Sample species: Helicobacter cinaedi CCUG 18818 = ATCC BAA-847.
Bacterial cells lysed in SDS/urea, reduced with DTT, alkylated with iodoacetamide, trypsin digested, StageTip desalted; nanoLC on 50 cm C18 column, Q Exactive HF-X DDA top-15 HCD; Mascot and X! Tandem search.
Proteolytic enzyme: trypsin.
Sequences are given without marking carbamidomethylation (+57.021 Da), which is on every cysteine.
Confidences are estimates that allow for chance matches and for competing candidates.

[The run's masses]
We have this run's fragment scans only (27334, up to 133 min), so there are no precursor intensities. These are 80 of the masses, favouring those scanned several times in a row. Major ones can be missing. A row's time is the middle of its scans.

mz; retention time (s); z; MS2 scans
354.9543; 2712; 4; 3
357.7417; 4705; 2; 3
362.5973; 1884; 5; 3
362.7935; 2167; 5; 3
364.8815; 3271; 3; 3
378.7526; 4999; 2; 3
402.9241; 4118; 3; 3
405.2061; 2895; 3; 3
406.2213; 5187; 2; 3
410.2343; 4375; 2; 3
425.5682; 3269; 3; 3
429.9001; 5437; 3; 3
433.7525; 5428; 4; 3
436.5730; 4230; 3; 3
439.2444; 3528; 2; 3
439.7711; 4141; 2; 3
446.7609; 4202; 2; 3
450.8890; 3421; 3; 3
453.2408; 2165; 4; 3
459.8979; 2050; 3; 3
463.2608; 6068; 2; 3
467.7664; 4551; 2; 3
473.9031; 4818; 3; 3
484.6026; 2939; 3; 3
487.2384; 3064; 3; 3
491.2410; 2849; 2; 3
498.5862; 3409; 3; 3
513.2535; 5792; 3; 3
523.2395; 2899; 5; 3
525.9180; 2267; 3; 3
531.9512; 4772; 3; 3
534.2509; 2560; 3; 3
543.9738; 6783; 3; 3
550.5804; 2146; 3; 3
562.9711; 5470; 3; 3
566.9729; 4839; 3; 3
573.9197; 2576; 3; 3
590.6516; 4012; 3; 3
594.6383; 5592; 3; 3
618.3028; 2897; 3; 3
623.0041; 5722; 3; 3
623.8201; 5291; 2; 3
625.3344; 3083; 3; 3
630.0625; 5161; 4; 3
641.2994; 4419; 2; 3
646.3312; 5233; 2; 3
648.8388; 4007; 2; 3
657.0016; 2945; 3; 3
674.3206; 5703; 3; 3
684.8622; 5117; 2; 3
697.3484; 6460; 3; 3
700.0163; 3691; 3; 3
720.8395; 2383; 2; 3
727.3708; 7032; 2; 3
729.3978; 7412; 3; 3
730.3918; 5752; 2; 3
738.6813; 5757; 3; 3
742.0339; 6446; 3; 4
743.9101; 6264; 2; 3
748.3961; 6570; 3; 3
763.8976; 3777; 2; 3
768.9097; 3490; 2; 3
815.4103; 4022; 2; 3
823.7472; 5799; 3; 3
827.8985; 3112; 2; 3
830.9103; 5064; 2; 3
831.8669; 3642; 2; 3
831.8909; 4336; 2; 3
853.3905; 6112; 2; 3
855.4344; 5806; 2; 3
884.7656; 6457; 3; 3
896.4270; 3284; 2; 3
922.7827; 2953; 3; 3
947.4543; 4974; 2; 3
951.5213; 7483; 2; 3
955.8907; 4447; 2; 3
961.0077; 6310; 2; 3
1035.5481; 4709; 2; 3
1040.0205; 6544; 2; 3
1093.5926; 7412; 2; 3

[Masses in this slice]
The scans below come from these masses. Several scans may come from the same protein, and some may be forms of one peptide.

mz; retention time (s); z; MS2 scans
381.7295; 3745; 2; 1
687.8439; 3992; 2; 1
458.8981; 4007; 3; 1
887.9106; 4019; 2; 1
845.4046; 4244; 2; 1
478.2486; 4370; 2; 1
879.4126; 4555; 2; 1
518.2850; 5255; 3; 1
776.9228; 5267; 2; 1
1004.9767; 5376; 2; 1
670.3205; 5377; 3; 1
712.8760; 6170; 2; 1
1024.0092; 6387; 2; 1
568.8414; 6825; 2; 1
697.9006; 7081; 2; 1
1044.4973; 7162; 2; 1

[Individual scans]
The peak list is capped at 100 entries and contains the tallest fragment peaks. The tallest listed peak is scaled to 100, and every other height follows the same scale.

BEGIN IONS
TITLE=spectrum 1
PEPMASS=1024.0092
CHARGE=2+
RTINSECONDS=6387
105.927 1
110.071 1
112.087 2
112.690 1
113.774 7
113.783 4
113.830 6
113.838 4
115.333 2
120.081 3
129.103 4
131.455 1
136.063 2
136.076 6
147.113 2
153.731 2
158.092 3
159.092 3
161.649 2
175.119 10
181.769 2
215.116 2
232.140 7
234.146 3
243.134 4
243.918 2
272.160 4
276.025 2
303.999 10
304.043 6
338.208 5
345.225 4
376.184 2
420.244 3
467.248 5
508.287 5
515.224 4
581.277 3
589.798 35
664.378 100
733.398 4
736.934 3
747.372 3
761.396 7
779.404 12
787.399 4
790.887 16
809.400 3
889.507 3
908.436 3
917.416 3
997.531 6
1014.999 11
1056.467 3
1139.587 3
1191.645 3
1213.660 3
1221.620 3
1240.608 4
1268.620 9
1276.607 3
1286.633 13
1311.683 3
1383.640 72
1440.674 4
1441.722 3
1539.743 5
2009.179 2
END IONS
Proposed peptide: no peptide assigned

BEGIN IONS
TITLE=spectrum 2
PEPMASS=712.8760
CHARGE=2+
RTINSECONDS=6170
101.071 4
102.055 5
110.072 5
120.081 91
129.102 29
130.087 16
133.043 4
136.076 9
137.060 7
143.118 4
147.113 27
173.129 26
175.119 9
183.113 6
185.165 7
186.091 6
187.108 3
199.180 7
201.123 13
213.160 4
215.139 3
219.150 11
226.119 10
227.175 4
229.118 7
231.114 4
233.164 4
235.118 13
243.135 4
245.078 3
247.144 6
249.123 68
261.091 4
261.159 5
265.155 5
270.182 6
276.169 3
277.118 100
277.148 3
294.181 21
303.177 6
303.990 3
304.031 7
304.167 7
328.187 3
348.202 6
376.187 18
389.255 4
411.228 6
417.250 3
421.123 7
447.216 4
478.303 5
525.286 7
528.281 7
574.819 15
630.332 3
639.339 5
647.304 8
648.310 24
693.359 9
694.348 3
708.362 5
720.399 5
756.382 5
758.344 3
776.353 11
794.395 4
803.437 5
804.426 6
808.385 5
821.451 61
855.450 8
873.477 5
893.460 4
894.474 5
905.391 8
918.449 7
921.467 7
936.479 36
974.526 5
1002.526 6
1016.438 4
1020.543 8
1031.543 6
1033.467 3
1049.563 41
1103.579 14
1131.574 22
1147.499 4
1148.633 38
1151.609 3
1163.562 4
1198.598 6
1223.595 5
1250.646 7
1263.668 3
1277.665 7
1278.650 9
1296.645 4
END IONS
Proposed peptide: FEVLDLREEFK
Posterior probability: 99%
Identified fragments: 147.113 = y1 | 294.181 = y2 | 708.362 = y5 | 821.451 = y6 | 411.228 = y6++ | 936.479 = y7 | 1049.563 = y8 | 525.286 = y8++ | 1148.633 = y9 | 574.819 = y9++ | 1277.665 = y10 | 639.339 = y10++ | 277.118 = b2 | 376.187 = b3 | 873.477 = b7 | 1002.526 = b8 | 1131.574 = b9 | 1278.650 = b10 | 129.102 = y1-H2O | 130.087 = y1-NH3 | 276.169 = y2-H2O | 803.437 = y6-H2O | 804.426 = y6-NH3 | 1031.543 = y8-H2O | 630.332 = y10-H2O++ | 249.123 = a2 | 974.526 = a8 | 1103.579 = a9 | 1250.646 = a10 | 185.165 = int VL-CO | 201.123 = int EV-CO | 213.160 = int VL | 229.118 = int EV | 328.187 = int VLD | 528.281 = int LREE | 102.055 = E immonium | 120.081 = F immonium

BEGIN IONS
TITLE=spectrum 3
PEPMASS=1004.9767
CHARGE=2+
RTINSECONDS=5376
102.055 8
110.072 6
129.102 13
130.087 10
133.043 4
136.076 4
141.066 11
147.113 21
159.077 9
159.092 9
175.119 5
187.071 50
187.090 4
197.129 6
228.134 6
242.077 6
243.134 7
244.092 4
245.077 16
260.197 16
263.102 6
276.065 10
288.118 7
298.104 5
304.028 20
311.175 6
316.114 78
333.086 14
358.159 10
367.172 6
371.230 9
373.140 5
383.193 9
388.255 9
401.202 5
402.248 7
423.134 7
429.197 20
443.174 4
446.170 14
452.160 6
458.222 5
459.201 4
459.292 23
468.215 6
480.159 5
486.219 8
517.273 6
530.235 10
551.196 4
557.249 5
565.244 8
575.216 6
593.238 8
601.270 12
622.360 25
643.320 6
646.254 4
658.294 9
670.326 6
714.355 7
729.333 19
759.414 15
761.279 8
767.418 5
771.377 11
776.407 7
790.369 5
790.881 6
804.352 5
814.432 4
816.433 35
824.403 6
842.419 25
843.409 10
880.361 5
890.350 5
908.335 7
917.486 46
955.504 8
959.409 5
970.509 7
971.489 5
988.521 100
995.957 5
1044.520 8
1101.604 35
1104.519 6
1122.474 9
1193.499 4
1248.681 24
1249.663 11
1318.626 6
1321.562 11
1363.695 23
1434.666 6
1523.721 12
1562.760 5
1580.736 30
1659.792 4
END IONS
Proposed peptide: ADELGCDFIATGHYAQIK
Posterior probability: 99%
Identified fragments: 147.113 = y1 | 260.197 = y2 | 388.255 = y3 | 459.292 = y4 | 622.360 = y5 | 759.414 = y6 | 816.433 = y7 | 917.486 = y8 | 988.521 = y9 | 1101.604 = y10 | 1248.681 = y11 | 1363.695 = y12 | 1523.721 = y13 | 1580.736 = y14 | 790.881 = y14++ | 187.071 = b2 | 316.114 = b3 | 429.197 = b4 | 486.219 = b5 | 646.254 = b6 | 761.279 = b7 | 908.335 = b8 | 1193.499 = b11 | 129.102 = y1-H2O | 130.087 = y1-NH3 | 371.230 = y3-NH3 | 970.509 = y9-H2O | 971.489 = y9-NH3 | 1562.760 = y14-H2O | 298.104 = b3-H2O | 468.215 = b5-H2O | 159.077 = a2 | 288.118 = a3 | 401.202 = a4 | 458.222 = a5 | 995.957 = p-H2O++ | 243.134 = int EL | 245.077 = int DE | 263.102 = int DF | 276.065 = int CD | 333.086 = int GCD | 358.159 = int DEL | 367.172 = int ATGH | 423.134 = int CDF | 446.170 = int LGCD | 459.201 = int TGHY | 102.055 = E immonium | 110.072 = H immonium | 133.043 = C(cam) immonium | 136.076 = Y immonium

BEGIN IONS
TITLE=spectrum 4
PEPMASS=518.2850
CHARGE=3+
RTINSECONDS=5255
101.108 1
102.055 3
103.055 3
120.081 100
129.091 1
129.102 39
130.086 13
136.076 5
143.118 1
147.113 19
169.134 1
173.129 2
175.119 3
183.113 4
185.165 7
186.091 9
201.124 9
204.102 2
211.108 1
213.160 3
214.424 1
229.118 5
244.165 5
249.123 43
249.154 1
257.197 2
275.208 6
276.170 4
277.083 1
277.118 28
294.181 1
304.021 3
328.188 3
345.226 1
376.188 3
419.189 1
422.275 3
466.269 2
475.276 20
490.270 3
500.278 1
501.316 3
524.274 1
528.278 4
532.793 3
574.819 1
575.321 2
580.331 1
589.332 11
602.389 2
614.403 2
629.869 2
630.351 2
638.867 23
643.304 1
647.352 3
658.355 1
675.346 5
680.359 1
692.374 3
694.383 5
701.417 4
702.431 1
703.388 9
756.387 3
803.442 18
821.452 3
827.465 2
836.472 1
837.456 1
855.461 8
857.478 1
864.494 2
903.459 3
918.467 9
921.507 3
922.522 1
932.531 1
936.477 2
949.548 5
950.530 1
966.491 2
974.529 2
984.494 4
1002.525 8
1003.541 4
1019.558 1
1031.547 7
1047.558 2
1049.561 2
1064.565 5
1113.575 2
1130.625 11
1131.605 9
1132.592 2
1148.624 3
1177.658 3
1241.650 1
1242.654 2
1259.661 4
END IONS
Against scan 2, the neutral mass is about 128.10 Da heavier. Shared peaks include scan 2's b2, b3, b8 and y1. Shifted by that mass, divided by the ion's charge: scan 2's y2 to 422.275 (y3 here), y6 to 949.548 (y7 here), y6++ to 475.276 (y7++ here), y7 to 1064.565 (y8 here), y8 to 1177.658 (y9 here).
Proposed peptide: FEVLDLREEFKK
Posterior probability: 99%
Identified fragments: 147.113 = y1 | 275.208 = y2 | 422.275 = y3 | 680.359 = y5 | 949.548 = y7 | 475.276 = y7++ | 1064.565 = y8 | 532.793 = y8++ | 1177.658 = y9 | 589.332 = y9++ | 638.867 = y10++ | 703.388 = y11++ | 277.118 = b2 | 376.188 = b3 | 1002.525 = b8 | 129.102 = y1-H2O | 130.086 = y1-NH3 | 257.197 = y2-H2O | 466.269 = y7-H2O++ | 524.274 = y8-NH3++ | 580.331 = y9-H2O++ | 630.351 = y10-NH3++ | 694.383 = y11-H2O++ | 249.123 = a2 | 974.529 = a8 | 185.165 = int VL-CO | 201.124 = int EV-CO | 211.108 = int EV-H2O | 213.160 = int VL | 229.118 = int EV | 276.170 = int FK | 328.188 = int VLD | 528.278 = int LREE | 101.108 = K immonium | 102.055 = E immonium | 120.081 = F immonium

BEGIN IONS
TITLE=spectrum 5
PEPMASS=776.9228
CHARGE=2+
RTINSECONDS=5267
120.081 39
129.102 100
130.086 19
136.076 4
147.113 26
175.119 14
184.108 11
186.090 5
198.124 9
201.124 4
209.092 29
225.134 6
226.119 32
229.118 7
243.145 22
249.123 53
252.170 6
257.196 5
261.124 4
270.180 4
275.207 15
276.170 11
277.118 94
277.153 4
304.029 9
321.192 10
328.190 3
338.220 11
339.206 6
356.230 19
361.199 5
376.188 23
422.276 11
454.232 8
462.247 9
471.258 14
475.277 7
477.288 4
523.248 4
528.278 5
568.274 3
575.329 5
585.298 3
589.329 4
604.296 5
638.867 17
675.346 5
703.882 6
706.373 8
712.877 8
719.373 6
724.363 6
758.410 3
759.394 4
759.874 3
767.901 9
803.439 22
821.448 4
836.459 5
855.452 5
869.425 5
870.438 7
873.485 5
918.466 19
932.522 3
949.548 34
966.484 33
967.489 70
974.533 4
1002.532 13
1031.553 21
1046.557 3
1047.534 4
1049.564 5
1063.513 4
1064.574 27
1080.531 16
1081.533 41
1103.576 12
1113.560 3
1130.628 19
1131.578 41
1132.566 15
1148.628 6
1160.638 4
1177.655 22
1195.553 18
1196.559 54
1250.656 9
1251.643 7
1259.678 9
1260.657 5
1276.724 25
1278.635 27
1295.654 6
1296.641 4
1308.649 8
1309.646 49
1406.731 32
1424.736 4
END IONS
The same neutral mass as scan 4, in a different charge state and at about the same time. Recurring here: scan 4's y2, y3, y7, y7++, y8, y9, y9++ and y10++.
Proposed peptide: FEVLDLREEFKK
Posterior probability: 99%
Identified fragments: 147.113 = y1 | 275.207 = y2 | 422.276 = y3 | 836.459 = y6 | 949.548 = y7 | 475.277 = y7++ | 1064.574 = y8 | 1177.655 = y9 | 589.329 = y9++ | 1276.724 = y10 | 638.867 = y10++ | 277.118 = b2 | 376.188 = b3 | 604.296 = b5 | 873.485 = b7 | 1002.532 = b8 | 1131.578 = b9 | 1278.635 = b10 | 1406.731 = b11 | 129.102 = y1-H2O | 130.086 = y1-NH3 | 257.196 = y2-H2O | 932.522 = y7-NH3 | 1046.557 = y8-H2O | 1160.638 = y9-NH3 | 471.258 = b4-H2O | 1113.560 = b9-H2O | 249.123 = a2 | 974.533 = a8 | 1103.576 = a9 | 528.278 = int LREE | 120.081 = F immonium
Probable co-eluting peptide: NKLDNPYMLTWR [z=2] - 175.119 = y1 | 243.145 = b2 | 356.230 = b3 | 361.199 = y2 | 462.247 = y3 | 575.329 = y4 | 585.298 = b5 | 706.373 = y5 | 966.484 = y7 | 1080.531 = y8 | 1195.553 = y9 | 1308.649 = y10

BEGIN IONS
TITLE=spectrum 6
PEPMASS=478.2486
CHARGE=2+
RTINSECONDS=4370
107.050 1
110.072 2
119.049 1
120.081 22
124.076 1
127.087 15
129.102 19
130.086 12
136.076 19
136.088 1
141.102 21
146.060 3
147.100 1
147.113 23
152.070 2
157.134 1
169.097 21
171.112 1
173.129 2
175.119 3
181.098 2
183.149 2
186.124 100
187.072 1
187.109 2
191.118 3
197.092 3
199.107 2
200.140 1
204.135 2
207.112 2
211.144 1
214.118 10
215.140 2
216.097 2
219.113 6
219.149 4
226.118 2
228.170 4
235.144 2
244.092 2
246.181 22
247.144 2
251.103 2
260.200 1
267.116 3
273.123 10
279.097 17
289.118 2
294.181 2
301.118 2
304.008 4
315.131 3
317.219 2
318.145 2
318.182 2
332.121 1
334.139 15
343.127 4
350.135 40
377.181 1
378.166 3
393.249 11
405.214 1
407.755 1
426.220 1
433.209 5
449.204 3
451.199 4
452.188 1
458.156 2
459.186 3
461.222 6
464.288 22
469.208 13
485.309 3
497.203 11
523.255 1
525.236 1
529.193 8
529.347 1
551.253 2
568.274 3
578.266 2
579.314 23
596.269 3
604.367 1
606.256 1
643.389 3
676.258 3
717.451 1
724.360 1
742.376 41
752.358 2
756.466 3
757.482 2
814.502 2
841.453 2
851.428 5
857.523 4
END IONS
Proposed peptide: NVYDAFVK
Posterior probability: 99%
Identified fragments: 147.113 = y1 | 246.181 = y2 | 393.249 = y3 | 464.288 = y4 | 579.314 = y5 | 742.376 = y6 | 841.453 = y7 | 214.118 = b2 | 377.181 = b3 | 129.102 = y1-H2O | 130.086 = y1-NH3 | 228.170 = y2-H2O | 724.360 = y6-H2O | 197.092 = b2-NH3 | 186.124 = a2 | 187.072 = int DA | 191.118 = int AF-CO | 219.113 = int AF | 219.149 = int FV-CO | 247.144 = int FV | 251.103 = int YD-CO | 279.097 = int YD | 318.182 = int AFV | 334.139 = int DAF | 350.135 = int YDA | 378.166 = int VYD | 433.209 = int DAFV | 449.204 = int VYDA | 497.203 = int YDAF | 120.081 = F immonium | 136.076 = Y immonium

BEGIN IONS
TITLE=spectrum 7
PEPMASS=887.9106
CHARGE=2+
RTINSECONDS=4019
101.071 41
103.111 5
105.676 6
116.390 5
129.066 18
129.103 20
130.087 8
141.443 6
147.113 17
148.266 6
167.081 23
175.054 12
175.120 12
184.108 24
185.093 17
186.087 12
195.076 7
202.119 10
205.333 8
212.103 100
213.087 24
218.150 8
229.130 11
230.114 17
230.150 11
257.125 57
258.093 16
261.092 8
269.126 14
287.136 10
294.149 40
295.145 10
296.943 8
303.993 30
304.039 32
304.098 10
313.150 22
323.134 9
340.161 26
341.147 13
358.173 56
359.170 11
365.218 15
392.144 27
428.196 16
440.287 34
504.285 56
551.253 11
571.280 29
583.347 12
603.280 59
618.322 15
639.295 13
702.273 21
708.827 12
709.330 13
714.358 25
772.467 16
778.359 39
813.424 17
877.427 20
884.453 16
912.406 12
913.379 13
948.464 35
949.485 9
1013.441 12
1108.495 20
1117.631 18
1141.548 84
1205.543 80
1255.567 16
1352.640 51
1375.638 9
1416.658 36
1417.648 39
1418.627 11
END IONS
Proposed peptide: AGQTPNPCAVCNPLM[+15.9949]K via the M+1 peak
Posterior probability: 99%
Identified fragments: 147.113 = y1 | 294.149 = y2 | 504.285 = y4 | 618.322 = y5 | 778.359 = y6 | 877.427 = y7 | 948.464 = y8 | 1108.495 = y9 | 1205.543 = y10 | 603.280 = y10++ | 708.827 = y12++ | 129.066 = b2 | 257.125 = b3 | 358.173 = b4 | 129.103 = y1-H2O | 130.087 = y1-NH3 | 230.150 = y2-CH4SO | 440.287 = y4-CH4SO | 714.358 = y6-CH4SO | 813.424 = y7-CH4SO | 1141.548 = y10-CH4SO | 571.280 = y10-CH4SO++ | 1352.640 = y12-CH4SO | 340.161 = b4-H2O | 341.147 = b4-NH3 | 551.253 = b6-H2O | 101.071 = a2 | 229.130 = a3 | 269.126 = int GQT-H2O | 287.136 = int GQT | 313.150 = int TPN | 428.196 = int PCAV | 639.295 = int PNPCAV | 702.273 = int PCAVCN | 709.330 = y12++ M+1

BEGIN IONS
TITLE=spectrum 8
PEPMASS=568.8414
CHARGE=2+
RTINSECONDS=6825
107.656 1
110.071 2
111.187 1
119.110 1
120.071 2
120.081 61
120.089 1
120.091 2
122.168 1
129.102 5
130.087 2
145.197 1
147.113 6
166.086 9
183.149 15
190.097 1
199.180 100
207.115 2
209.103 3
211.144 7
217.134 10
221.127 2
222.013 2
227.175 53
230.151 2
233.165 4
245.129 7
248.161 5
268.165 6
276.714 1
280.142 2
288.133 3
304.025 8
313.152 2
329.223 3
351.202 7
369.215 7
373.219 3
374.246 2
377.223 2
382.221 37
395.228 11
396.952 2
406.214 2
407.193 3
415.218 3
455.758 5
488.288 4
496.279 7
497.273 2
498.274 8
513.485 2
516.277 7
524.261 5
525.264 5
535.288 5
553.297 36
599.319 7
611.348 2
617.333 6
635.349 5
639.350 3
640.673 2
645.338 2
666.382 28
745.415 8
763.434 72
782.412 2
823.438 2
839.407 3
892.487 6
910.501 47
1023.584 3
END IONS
Proposed peptide: IIFPLGTFTK
Posterior probability: 99%
Identified fragments: 147.113 = y1 | 248.161 = y2 | 395.228 = y3 | 496.279 = y4 | 553.297 = y5 | 666.382 = y6 | 763.434 = y7 | 382.221 = y7++ | 910.501 = y8 | 455.758 = y8++ | 1023.584 = y9 | 227.175 = b2 | 374.246 = b3 | 129.102 = y1-H2O | 130.087 = y1-NH3 | 230.151 = y2-H2O | 535.288 = y5-H2O | 373.219 = y7-H2O++ | 892.487 = y8-H2O | 199.180 = a2 | 183.149 = int PL-CO | 211.144 = int PL | 217.134 = int FP-CO | 245.129 = int FP | 268.165 = int PLG | 369.215 = int PLGT | 407.193 = int GTFT | 516.277 = int PLGTF | 617.333 = int PLGTFT | 120.081 = F immonium

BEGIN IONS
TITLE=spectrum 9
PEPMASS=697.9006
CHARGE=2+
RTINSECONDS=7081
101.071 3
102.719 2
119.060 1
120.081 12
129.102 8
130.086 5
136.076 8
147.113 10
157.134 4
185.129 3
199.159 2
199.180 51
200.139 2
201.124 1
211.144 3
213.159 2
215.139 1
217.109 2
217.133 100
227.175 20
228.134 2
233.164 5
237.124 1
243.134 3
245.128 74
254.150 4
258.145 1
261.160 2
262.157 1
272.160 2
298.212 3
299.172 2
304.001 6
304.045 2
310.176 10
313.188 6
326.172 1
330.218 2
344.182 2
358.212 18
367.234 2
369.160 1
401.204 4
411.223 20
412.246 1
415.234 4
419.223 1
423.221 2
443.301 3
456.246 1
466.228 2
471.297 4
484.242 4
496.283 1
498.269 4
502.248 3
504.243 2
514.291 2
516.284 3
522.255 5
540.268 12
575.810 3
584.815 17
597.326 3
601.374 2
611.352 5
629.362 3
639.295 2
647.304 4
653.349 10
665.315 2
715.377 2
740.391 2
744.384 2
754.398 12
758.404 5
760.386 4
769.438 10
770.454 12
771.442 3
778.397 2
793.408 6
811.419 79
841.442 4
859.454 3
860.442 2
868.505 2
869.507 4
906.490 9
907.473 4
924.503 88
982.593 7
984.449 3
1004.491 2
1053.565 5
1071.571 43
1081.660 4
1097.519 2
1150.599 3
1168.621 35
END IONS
Proposed peptide: LLPFLGTLETYK
Posterior probability: 99%
Identified fragments: 147.113 = y1 | 310.176 = y2 | 411.223 = y3 | 540.268 = y4 | 653.349 = y5 | 754.398 = y6 | 811.419 = y7 | 924.503 = y8 | 1071.571 = y9 | 1168.621 = y10 | 584.815 = y10++ | 227.175 = b2 | 471.297 = b4 | 129.102 = y1-H2O | 130.086 = y1-NH3 | 522.255 = y4-H2O | 793.408 = y7-H2O | 906.490 = y8-H2O | 907.473 = y8-NH3 | 1053.565 = y9-H2O | 575.810 = y10-H2O++ | 199.180 = a2 | 443.301 = a4 | 211.144 = int LP | 215.139 = int TL | 217.133 = int PF-CO | 233.164 = int FL-CO | 243.134 = int LE | 245.128 = int PF | 254.150 = int LGT-H2O | 261.160 = int FL | 272.160 = int LGT | 326.172 = int TLE-H2O | 344.182 = int TLE | 358.212 = int LPF | 401.204 = int GTLE | 415.234 = int PFLG | 516.284 = int PFLGT | 629.362 = int PFLGTL | 120.081 = F immonium | 136.076 = Y immonium

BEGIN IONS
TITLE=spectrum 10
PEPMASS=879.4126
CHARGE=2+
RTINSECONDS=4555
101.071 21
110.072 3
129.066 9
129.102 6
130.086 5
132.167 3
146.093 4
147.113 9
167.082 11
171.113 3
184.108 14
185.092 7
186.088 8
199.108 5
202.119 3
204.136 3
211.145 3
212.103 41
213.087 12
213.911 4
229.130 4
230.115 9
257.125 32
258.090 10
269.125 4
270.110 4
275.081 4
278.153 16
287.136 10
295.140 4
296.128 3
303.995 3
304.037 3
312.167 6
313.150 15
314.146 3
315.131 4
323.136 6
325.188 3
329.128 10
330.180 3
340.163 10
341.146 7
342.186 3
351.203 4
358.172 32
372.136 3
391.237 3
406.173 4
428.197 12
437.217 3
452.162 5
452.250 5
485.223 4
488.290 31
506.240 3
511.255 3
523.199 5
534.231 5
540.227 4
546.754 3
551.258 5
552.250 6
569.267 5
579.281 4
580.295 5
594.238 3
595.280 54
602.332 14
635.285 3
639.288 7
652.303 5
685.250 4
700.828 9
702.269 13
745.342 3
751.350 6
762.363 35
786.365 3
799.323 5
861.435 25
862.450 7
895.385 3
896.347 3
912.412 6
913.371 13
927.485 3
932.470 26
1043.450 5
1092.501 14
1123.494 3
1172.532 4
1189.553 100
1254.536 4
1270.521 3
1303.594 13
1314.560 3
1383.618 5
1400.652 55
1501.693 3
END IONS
Proposed peptide: AGQTPNPCAVCNPLMK
Posterior probability: 99%
Identified fragments: 147.113 = y1 | 278.153 = y2 | 391.237 = y3 | 488.290 = y4 | 602.332 = y5 | 762.363 = y6 | 861.435 = y7 | 932.470 = y8 | 1092.501 = y9 | 546.754 = y9++ | 1189.553 = y10 | 595.280 = y10++ | 1303.594 = y11 | 652.303 = y11++ | 1400.652 = y12 | 700.828 = y12++ | 1501.693 = y13 | 751.350 = y13++ | 129.066 = b2 | 257.125 = b3 | 358.172 = b4 | 569.267 = b6 | 1270.521 = b12 | 129.102 = y1-H2O | 130.086 = y1-NH3 | 745.342 = y6-NH3 | 1172.532 = y10-NH3 | 1383.618 = y12-NH3 | 340.163 = b4-H2O | 341.146 = b4-NH3 | 437.217 = b5-H2O | 551.258 = b6-H2O | 101.071 = a2 | 229.130 = a3 | 330.180 = a4 | 171.113 = int AV | 184.108 = int PN-CO | 186.088 = int GQ | 199.108 = int TP | 202.119 = int QT-CO | 211.145 = int PL | 212.103 = int PN | 230.115 = int QT | 258.090 = int PC | 269.125 = int GQT-H2O | 275.081 = int CN | 287.136 = int GQT | 295.140 = int TPN-H2O | 313.150 = int TPN | 325.188 = int NPL | 329.128 = int PCA | 342.186 = int PLM | 372.136 = int NPC | 428.197 = int PCAV | 540.227 = int PNPCA | 639.288 = int PNPCAV | 702.269 = int PCAVCN

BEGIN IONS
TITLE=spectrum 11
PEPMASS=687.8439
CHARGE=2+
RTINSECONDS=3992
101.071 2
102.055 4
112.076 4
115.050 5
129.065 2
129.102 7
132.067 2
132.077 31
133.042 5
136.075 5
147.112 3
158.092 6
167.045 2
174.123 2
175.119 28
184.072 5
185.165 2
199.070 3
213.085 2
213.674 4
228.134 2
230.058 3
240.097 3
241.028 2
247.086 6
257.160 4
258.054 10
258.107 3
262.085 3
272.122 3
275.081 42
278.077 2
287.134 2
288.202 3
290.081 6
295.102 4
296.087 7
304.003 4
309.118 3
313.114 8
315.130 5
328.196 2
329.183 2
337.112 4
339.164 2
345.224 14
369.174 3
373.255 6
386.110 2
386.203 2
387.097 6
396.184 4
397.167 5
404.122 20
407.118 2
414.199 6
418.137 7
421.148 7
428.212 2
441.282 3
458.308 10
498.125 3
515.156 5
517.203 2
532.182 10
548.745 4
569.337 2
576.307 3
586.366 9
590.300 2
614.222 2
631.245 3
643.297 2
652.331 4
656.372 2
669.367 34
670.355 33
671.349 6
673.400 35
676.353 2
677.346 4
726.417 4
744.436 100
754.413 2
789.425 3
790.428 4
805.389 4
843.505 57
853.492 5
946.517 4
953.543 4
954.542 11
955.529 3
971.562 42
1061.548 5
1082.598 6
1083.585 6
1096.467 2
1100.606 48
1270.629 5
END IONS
Proposed peptide: NCEQVASQLGIR
Posterior probability: 99%
Identified fragments: 175.119 = y1 | 288.202 = y2 | 345.224 = y3 | 458.308 = y4 | 586.366 = y5 | 673.400 = y6 | 744.436 = y7 | 843.505 = y8 | 971.562 = y9 | 1100.606 = y10 | 275.081 = b2 | 404.122 = b3 | 532.182 = b4 | 631.245 = b5 | 158.092 = y1-NH3 | 328.196 = y3-NH3 | 441.282 = y4-NH3 | 569.337 = y5-NH3 | 656.372 = y6-NH3 | 953.543 = y9-H2O | 954.542 = y9-NH3 | 1082.598 = y10-H2O | 1083.585 = y10-NH3 | 258.054 = b2-NH3 | 386.110 = b3-H2O | 387.097 = b3-NH3 | 515.156 = b4-NH3 | 614.222 = b5-NH3 | 247.086 = a2 | 228.134 = int QV | 240.097 = int EQ-H2O | 258.107 = int EQ | 262.085 = int CE-CO | 287.134 = int ASQ | 290.081 = int CE | 329.183 = int SQL | 386.203 = int QVAS | 418.137 = int CEQ | 428.212 = int EQVA | 517.203 = int CEQV | 101.071 = Q immonium | 102.055 = E immonium | 133.042 = C(cam) immonium

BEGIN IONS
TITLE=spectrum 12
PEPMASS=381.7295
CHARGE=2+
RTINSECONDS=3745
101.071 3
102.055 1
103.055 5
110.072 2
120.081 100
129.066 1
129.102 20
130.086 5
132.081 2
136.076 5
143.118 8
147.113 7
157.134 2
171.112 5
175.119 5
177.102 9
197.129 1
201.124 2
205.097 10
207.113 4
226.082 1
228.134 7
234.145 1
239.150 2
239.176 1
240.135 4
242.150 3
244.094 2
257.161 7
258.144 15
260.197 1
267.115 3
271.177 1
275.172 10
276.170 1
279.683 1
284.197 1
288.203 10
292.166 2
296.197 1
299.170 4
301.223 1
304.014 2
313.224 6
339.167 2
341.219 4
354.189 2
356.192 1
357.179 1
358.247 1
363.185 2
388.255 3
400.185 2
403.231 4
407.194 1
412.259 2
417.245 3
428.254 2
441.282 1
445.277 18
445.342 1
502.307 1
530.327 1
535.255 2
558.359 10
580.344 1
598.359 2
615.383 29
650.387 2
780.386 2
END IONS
Proposed peptide: FGLGLQK
Posterior probability: 99%
Identified fragments: 147.113 = y1 | 275.172 = y2 | 388.255 = y3 | 445.277 = y4 | 558.359 = y5 | 279.683 = y5++ | 615.383 = y6 | 205.097 = b2 | 129.102 = y1-H2O | 130.086 = y1-NH3 | 257.161 = y2-H2O | 258.144 = y2-NH3 | 428.254 = y4-NH3 | 598.359 = y6-NH3 | 177.102 = a2 | 143.118 = int GL-CO | 171.112 = int GL | 228.134 = int GLG | 242.150 = int LQ | 284.197 = int LGL | 299.170 = int GLQ | 341.219 = int GLGL | 412.259 = int LGLQ | 101.071 = Q immonium | 120.081 = F immonium

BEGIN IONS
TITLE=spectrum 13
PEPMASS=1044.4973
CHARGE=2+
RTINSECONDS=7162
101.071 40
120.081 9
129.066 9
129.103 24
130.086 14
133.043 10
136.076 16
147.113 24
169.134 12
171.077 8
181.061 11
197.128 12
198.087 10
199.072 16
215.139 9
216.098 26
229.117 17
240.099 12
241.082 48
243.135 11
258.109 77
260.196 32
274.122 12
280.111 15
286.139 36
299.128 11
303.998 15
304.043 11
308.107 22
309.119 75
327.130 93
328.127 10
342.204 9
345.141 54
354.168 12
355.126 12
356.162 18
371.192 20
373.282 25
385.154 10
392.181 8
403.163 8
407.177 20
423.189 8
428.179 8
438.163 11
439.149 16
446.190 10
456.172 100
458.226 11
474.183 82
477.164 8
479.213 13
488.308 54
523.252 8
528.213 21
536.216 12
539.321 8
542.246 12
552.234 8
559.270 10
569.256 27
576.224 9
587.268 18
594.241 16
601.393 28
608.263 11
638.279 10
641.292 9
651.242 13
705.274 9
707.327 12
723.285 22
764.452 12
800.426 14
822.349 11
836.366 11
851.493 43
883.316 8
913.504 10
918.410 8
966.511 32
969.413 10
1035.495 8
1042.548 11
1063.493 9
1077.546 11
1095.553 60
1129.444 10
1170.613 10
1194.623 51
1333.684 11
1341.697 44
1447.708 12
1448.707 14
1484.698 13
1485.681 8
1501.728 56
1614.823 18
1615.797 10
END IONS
Proposed peptide: ESQEICFVEDSYIDILK
Posterior probability: 98%
Identified fragments: 147.113 = y1 | 260.196 = y2 | 373.282 = y3 | 488.308 = y4 | 601.393 = y5 | 764.452 = y6 | 851.493 = y7 | 966.511 = y8 | 1095.553 = y9 | 1194.623 = y10 | 1341.697 = y11 | 1501.728 = y12 | 1614.823 = y13 | 345.141 = b3 | 474.183 = b4 | 587.268 = b5 | 129.103 = y1-H2O | 130.086 = y1-NH3 | 1077.546 = y9-H2O | 1484.698 = y12-NH3 | 199.072 = b2-H2O | 327.130 = b3-H2O | 456.172 = b4-H2O | 569.256 = b5-H2O | 446.190 = a4 | 559.270 = a5 | 1035.495 = p-H2O++ | 198.087 = int SQ-H2O | 215.139 = int EI-CO | 216.098 = int SQ | 229.117 = int VE | 240.099 = int QE-H2O | 243.135 = int EI | 258.109 = int QE | 274.122 = int IC | 280.111 = int CF-CO | 308.107 = int CF | 342.204 = int IDI | 371.192 = int QEI | 385.154 = int EIC-H2O | 392.181 = int YID | 403.163 = int EIC | 407.177 = int CFV | 458.226 = int SQEI | 479.213 = int DSYI | 536.216 = int CFVE | 101.071 = Q immonium | 120.081 = F immonium | 133.043 = C(cam) immonium | 136.076 = Y immonium

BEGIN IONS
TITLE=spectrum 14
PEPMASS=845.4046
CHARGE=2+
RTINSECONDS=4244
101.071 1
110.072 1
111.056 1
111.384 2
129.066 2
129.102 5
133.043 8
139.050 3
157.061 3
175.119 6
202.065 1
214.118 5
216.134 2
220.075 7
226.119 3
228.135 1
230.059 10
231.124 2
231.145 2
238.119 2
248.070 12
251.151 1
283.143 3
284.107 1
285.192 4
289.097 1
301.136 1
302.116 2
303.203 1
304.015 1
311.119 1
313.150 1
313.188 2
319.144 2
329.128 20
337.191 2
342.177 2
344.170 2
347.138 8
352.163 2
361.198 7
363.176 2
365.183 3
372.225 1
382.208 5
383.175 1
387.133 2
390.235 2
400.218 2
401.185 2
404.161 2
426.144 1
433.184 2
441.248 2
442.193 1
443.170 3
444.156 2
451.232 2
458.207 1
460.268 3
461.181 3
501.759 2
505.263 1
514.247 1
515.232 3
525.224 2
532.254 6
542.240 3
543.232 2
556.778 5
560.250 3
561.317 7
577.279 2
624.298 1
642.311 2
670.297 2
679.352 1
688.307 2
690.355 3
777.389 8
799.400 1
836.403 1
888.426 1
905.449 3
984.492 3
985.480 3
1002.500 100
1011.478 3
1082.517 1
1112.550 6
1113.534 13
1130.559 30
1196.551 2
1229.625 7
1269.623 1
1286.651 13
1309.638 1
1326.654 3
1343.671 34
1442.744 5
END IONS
Proposed peptide: CSRHFWERVEQR
Posterior probability: 90%
Identified fragments: 175.119 = y1 | 1002.500 = y7 | 501.759 = y7++ | 1286.651 = y9 | 1442.744 = y10 | 248.070 = b2 | 688.307 = b5 | 799.400 = y6-NH3 | 984.492 = y7-H2O | 985.480 = y7-NH3 | 1269.623 = y9-NH3 | 230.059 = b2-H2O | 670.297 = b5-H2O | 133.043 = a1 | 220.075 = a2 | 836.403 = p-H2O++ | 101.071 = Q immonium | 110.072 = H immonium

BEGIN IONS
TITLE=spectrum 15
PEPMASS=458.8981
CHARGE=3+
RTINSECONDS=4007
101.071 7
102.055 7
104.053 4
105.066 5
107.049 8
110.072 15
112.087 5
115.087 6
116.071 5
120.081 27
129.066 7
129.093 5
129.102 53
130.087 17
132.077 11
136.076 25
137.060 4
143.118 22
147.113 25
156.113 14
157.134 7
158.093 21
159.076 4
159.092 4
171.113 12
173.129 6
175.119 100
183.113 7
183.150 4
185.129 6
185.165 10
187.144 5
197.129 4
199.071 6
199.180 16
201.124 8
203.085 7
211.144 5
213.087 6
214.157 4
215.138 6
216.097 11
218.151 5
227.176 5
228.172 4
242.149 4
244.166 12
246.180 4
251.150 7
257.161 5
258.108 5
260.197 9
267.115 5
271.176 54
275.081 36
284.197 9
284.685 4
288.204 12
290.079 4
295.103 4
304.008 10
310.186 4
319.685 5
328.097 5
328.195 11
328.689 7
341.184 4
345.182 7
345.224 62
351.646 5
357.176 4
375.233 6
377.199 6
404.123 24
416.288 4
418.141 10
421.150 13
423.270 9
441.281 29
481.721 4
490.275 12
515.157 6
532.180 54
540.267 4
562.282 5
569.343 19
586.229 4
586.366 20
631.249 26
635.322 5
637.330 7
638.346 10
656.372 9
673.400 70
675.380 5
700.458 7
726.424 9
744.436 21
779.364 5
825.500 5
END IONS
The same neutral mass as scan 11, at another charge and at about the same time. The peaks in common include that scan's b4, b5, y1, y2, y3, y5, y6 and y7.
Proposed peptide: NCEQVASQLGIR
Posterior probability: 99%
Identified fragments: 175.119 = y1 | 288.204 = y2 | 345.224 = y3 | 586.366 = y5 | 673.400 = y6 | 744.436 = y7 | 275.081 = b2 | 404.123 = b3 | 532.180 = b4 | 631.249 = b5 | 158.093 = y1-NH3 | 271.176 = y2-NH3 | 328.195 = y3-NH3 | 441.281 = y4-NH3 | 569.343 = y5-NH3 | 656.372 = y6-NH3 | 328.689 = y6-NH3++ | 726.424 = y7-H2O | 825.500 = y8-H2O | 515.157 = b4-NH3 | 143.118 = int VA-CO | 159.076 = int AS | 171.113 = int VA | 216.097 = int SQ | 242.149 = int QL | 258.108 = int EQ | 284.197 = int LGI | 290.079 = int CE | 357.176 = int EQV | 418.141 = int CEQ | 101.071 = Q immonium | 102.055 = E immonium | 112.087 = R-NH3 immonium

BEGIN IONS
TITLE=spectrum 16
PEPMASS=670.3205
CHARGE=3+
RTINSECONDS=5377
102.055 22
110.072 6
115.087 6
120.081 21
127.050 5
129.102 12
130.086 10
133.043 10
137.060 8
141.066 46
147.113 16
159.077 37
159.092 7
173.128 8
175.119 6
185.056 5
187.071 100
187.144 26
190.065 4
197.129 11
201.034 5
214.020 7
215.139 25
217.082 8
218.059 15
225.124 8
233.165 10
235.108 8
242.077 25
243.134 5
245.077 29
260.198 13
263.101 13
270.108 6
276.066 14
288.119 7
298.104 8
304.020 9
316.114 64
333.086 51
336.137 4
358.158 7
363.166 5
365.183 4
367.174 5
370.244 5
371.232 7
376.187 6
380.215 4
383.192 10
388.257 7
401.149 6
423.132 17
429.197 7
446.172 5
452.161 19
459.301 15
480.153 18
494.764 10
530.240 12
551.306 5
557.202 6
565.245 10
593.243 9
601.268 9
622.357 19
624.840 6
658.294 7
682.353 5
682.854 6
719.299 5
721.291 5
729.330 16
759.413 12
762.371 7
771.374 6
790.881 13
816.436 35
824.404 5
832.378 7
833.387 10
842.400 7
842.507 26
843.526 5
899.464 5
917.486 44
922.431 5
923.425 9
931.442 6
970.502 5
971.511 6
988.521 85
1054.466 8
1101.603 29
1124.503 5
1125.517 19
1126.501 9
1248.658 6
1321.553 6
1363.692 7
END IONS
The same neutral mass as scan 3, at another charge and at about the same time. Shared peaks include scan 3's y5, y6, y7, y8, y9, y10, y12 and y14++.
Proposed peptide: ADELGCDFIATGHYAQIK
Posterior probability: 99%
Identified fragments: 147.113 = y1 | 260.198 = y2 | 388.257 = y3 | 622.357 = y5 | 759.413 = y6 | 380.215 = y6++ | 816.436 = y7 | 917.486 = y8 | 988.521 = y9 | 494.764 = y9++ | 1101.603 = y10 | 551.306 = y10++ | 624.840 = y11++ | 1363.692 = y12 | 682.353 = y12++ | 762.371 = y13++ | 790.881 = y14++ | 187.071 = b2 | 316.114 = b3 | 429.197 = b4 | 129.102 = y1-H2O | 130.086 = y1-NH3 | 370.244 = y3-H2O | 371.232 = y3-NH3 | 899.464 = y8-H2O | 970.502 = y9-H2O | 298.104 = b3-H2O | 159.077 = a2 | 288.119 = a3 | 190.065 = int GC-CO | 215.139 = int EL-CO | 217.082 = int DE-CO | 218.059 = int GC | 225.124 = int EL-H2O | 235.108 = int YA | 243.134 = int EL | 245.077 = int DE | 263.101 = int DF | 276.066 = int CD | 333.086 = int GCD | 358.158 = int DEL | 363.166 = int YAQ | 367.174 = int ATGH | 376.187 = int DFI | 423.132 = int CDF | 446.172 = int LGCD | 480.153 = int GCDF | 102.055 = E immonium | 110.072 = H immonium | 120.081 = F immonium | 133.043 = C(cam) immonium | 682.854 = y12++ M+1 | 971.511 = y9-H2O M+1

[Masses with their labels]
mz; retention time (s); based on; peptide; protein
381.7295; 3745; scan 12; FGLGLQK; mnmA
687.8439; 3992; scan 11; NCEQVASQLGIR; mnmA
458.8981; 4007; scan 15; NCEQVASQLGIR; mnmA
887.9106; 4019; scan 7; AGQTPNPCAVCNPLM[+15.9949]K via the M+1 peak; mnmA
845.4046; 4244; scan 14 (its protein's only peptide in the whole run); CSRHFWERVEQR; Uncharacterized protein (A0AAI8QHJ2) (rests on one peptide)
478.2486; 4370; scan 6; NVYDAFVK; mnmA
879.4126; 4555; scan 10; AGQTPNPCAVCNPLMK; mnmA
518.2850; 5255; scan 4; FEVLDLREEFKK; mnmA
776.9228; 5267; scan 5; FEVLDLREEFKK; mnmA
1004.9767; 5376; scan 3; ADELGCDFIATGHYAQIK; mnmA
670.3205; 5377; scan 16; ADELGCDFIATGHYAQIK; mnmA
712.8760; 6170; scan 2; FEVLDLREEFK; mnmA
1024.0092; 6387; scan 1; not assigned; -
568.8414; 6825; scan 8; IIFPLGTFTK; mnmA
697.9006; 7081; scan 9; LLPFLGTLETYK; mnmA
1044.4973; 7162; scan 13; ESQEICFVEDSYIDILK; mnmA

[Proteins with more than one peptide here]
- Scans 2, 3, 4, 5, 6, 7, 8, 9, 10, 11, 12, 13, 15 and 16: 10 peptides of tRNA-specific 2-thiouridylase MnmA (mnmA, A0AAI8MPF5). These scans cover residues 48-79, 83-123, 156-165 and 175-203 of its 346 residues.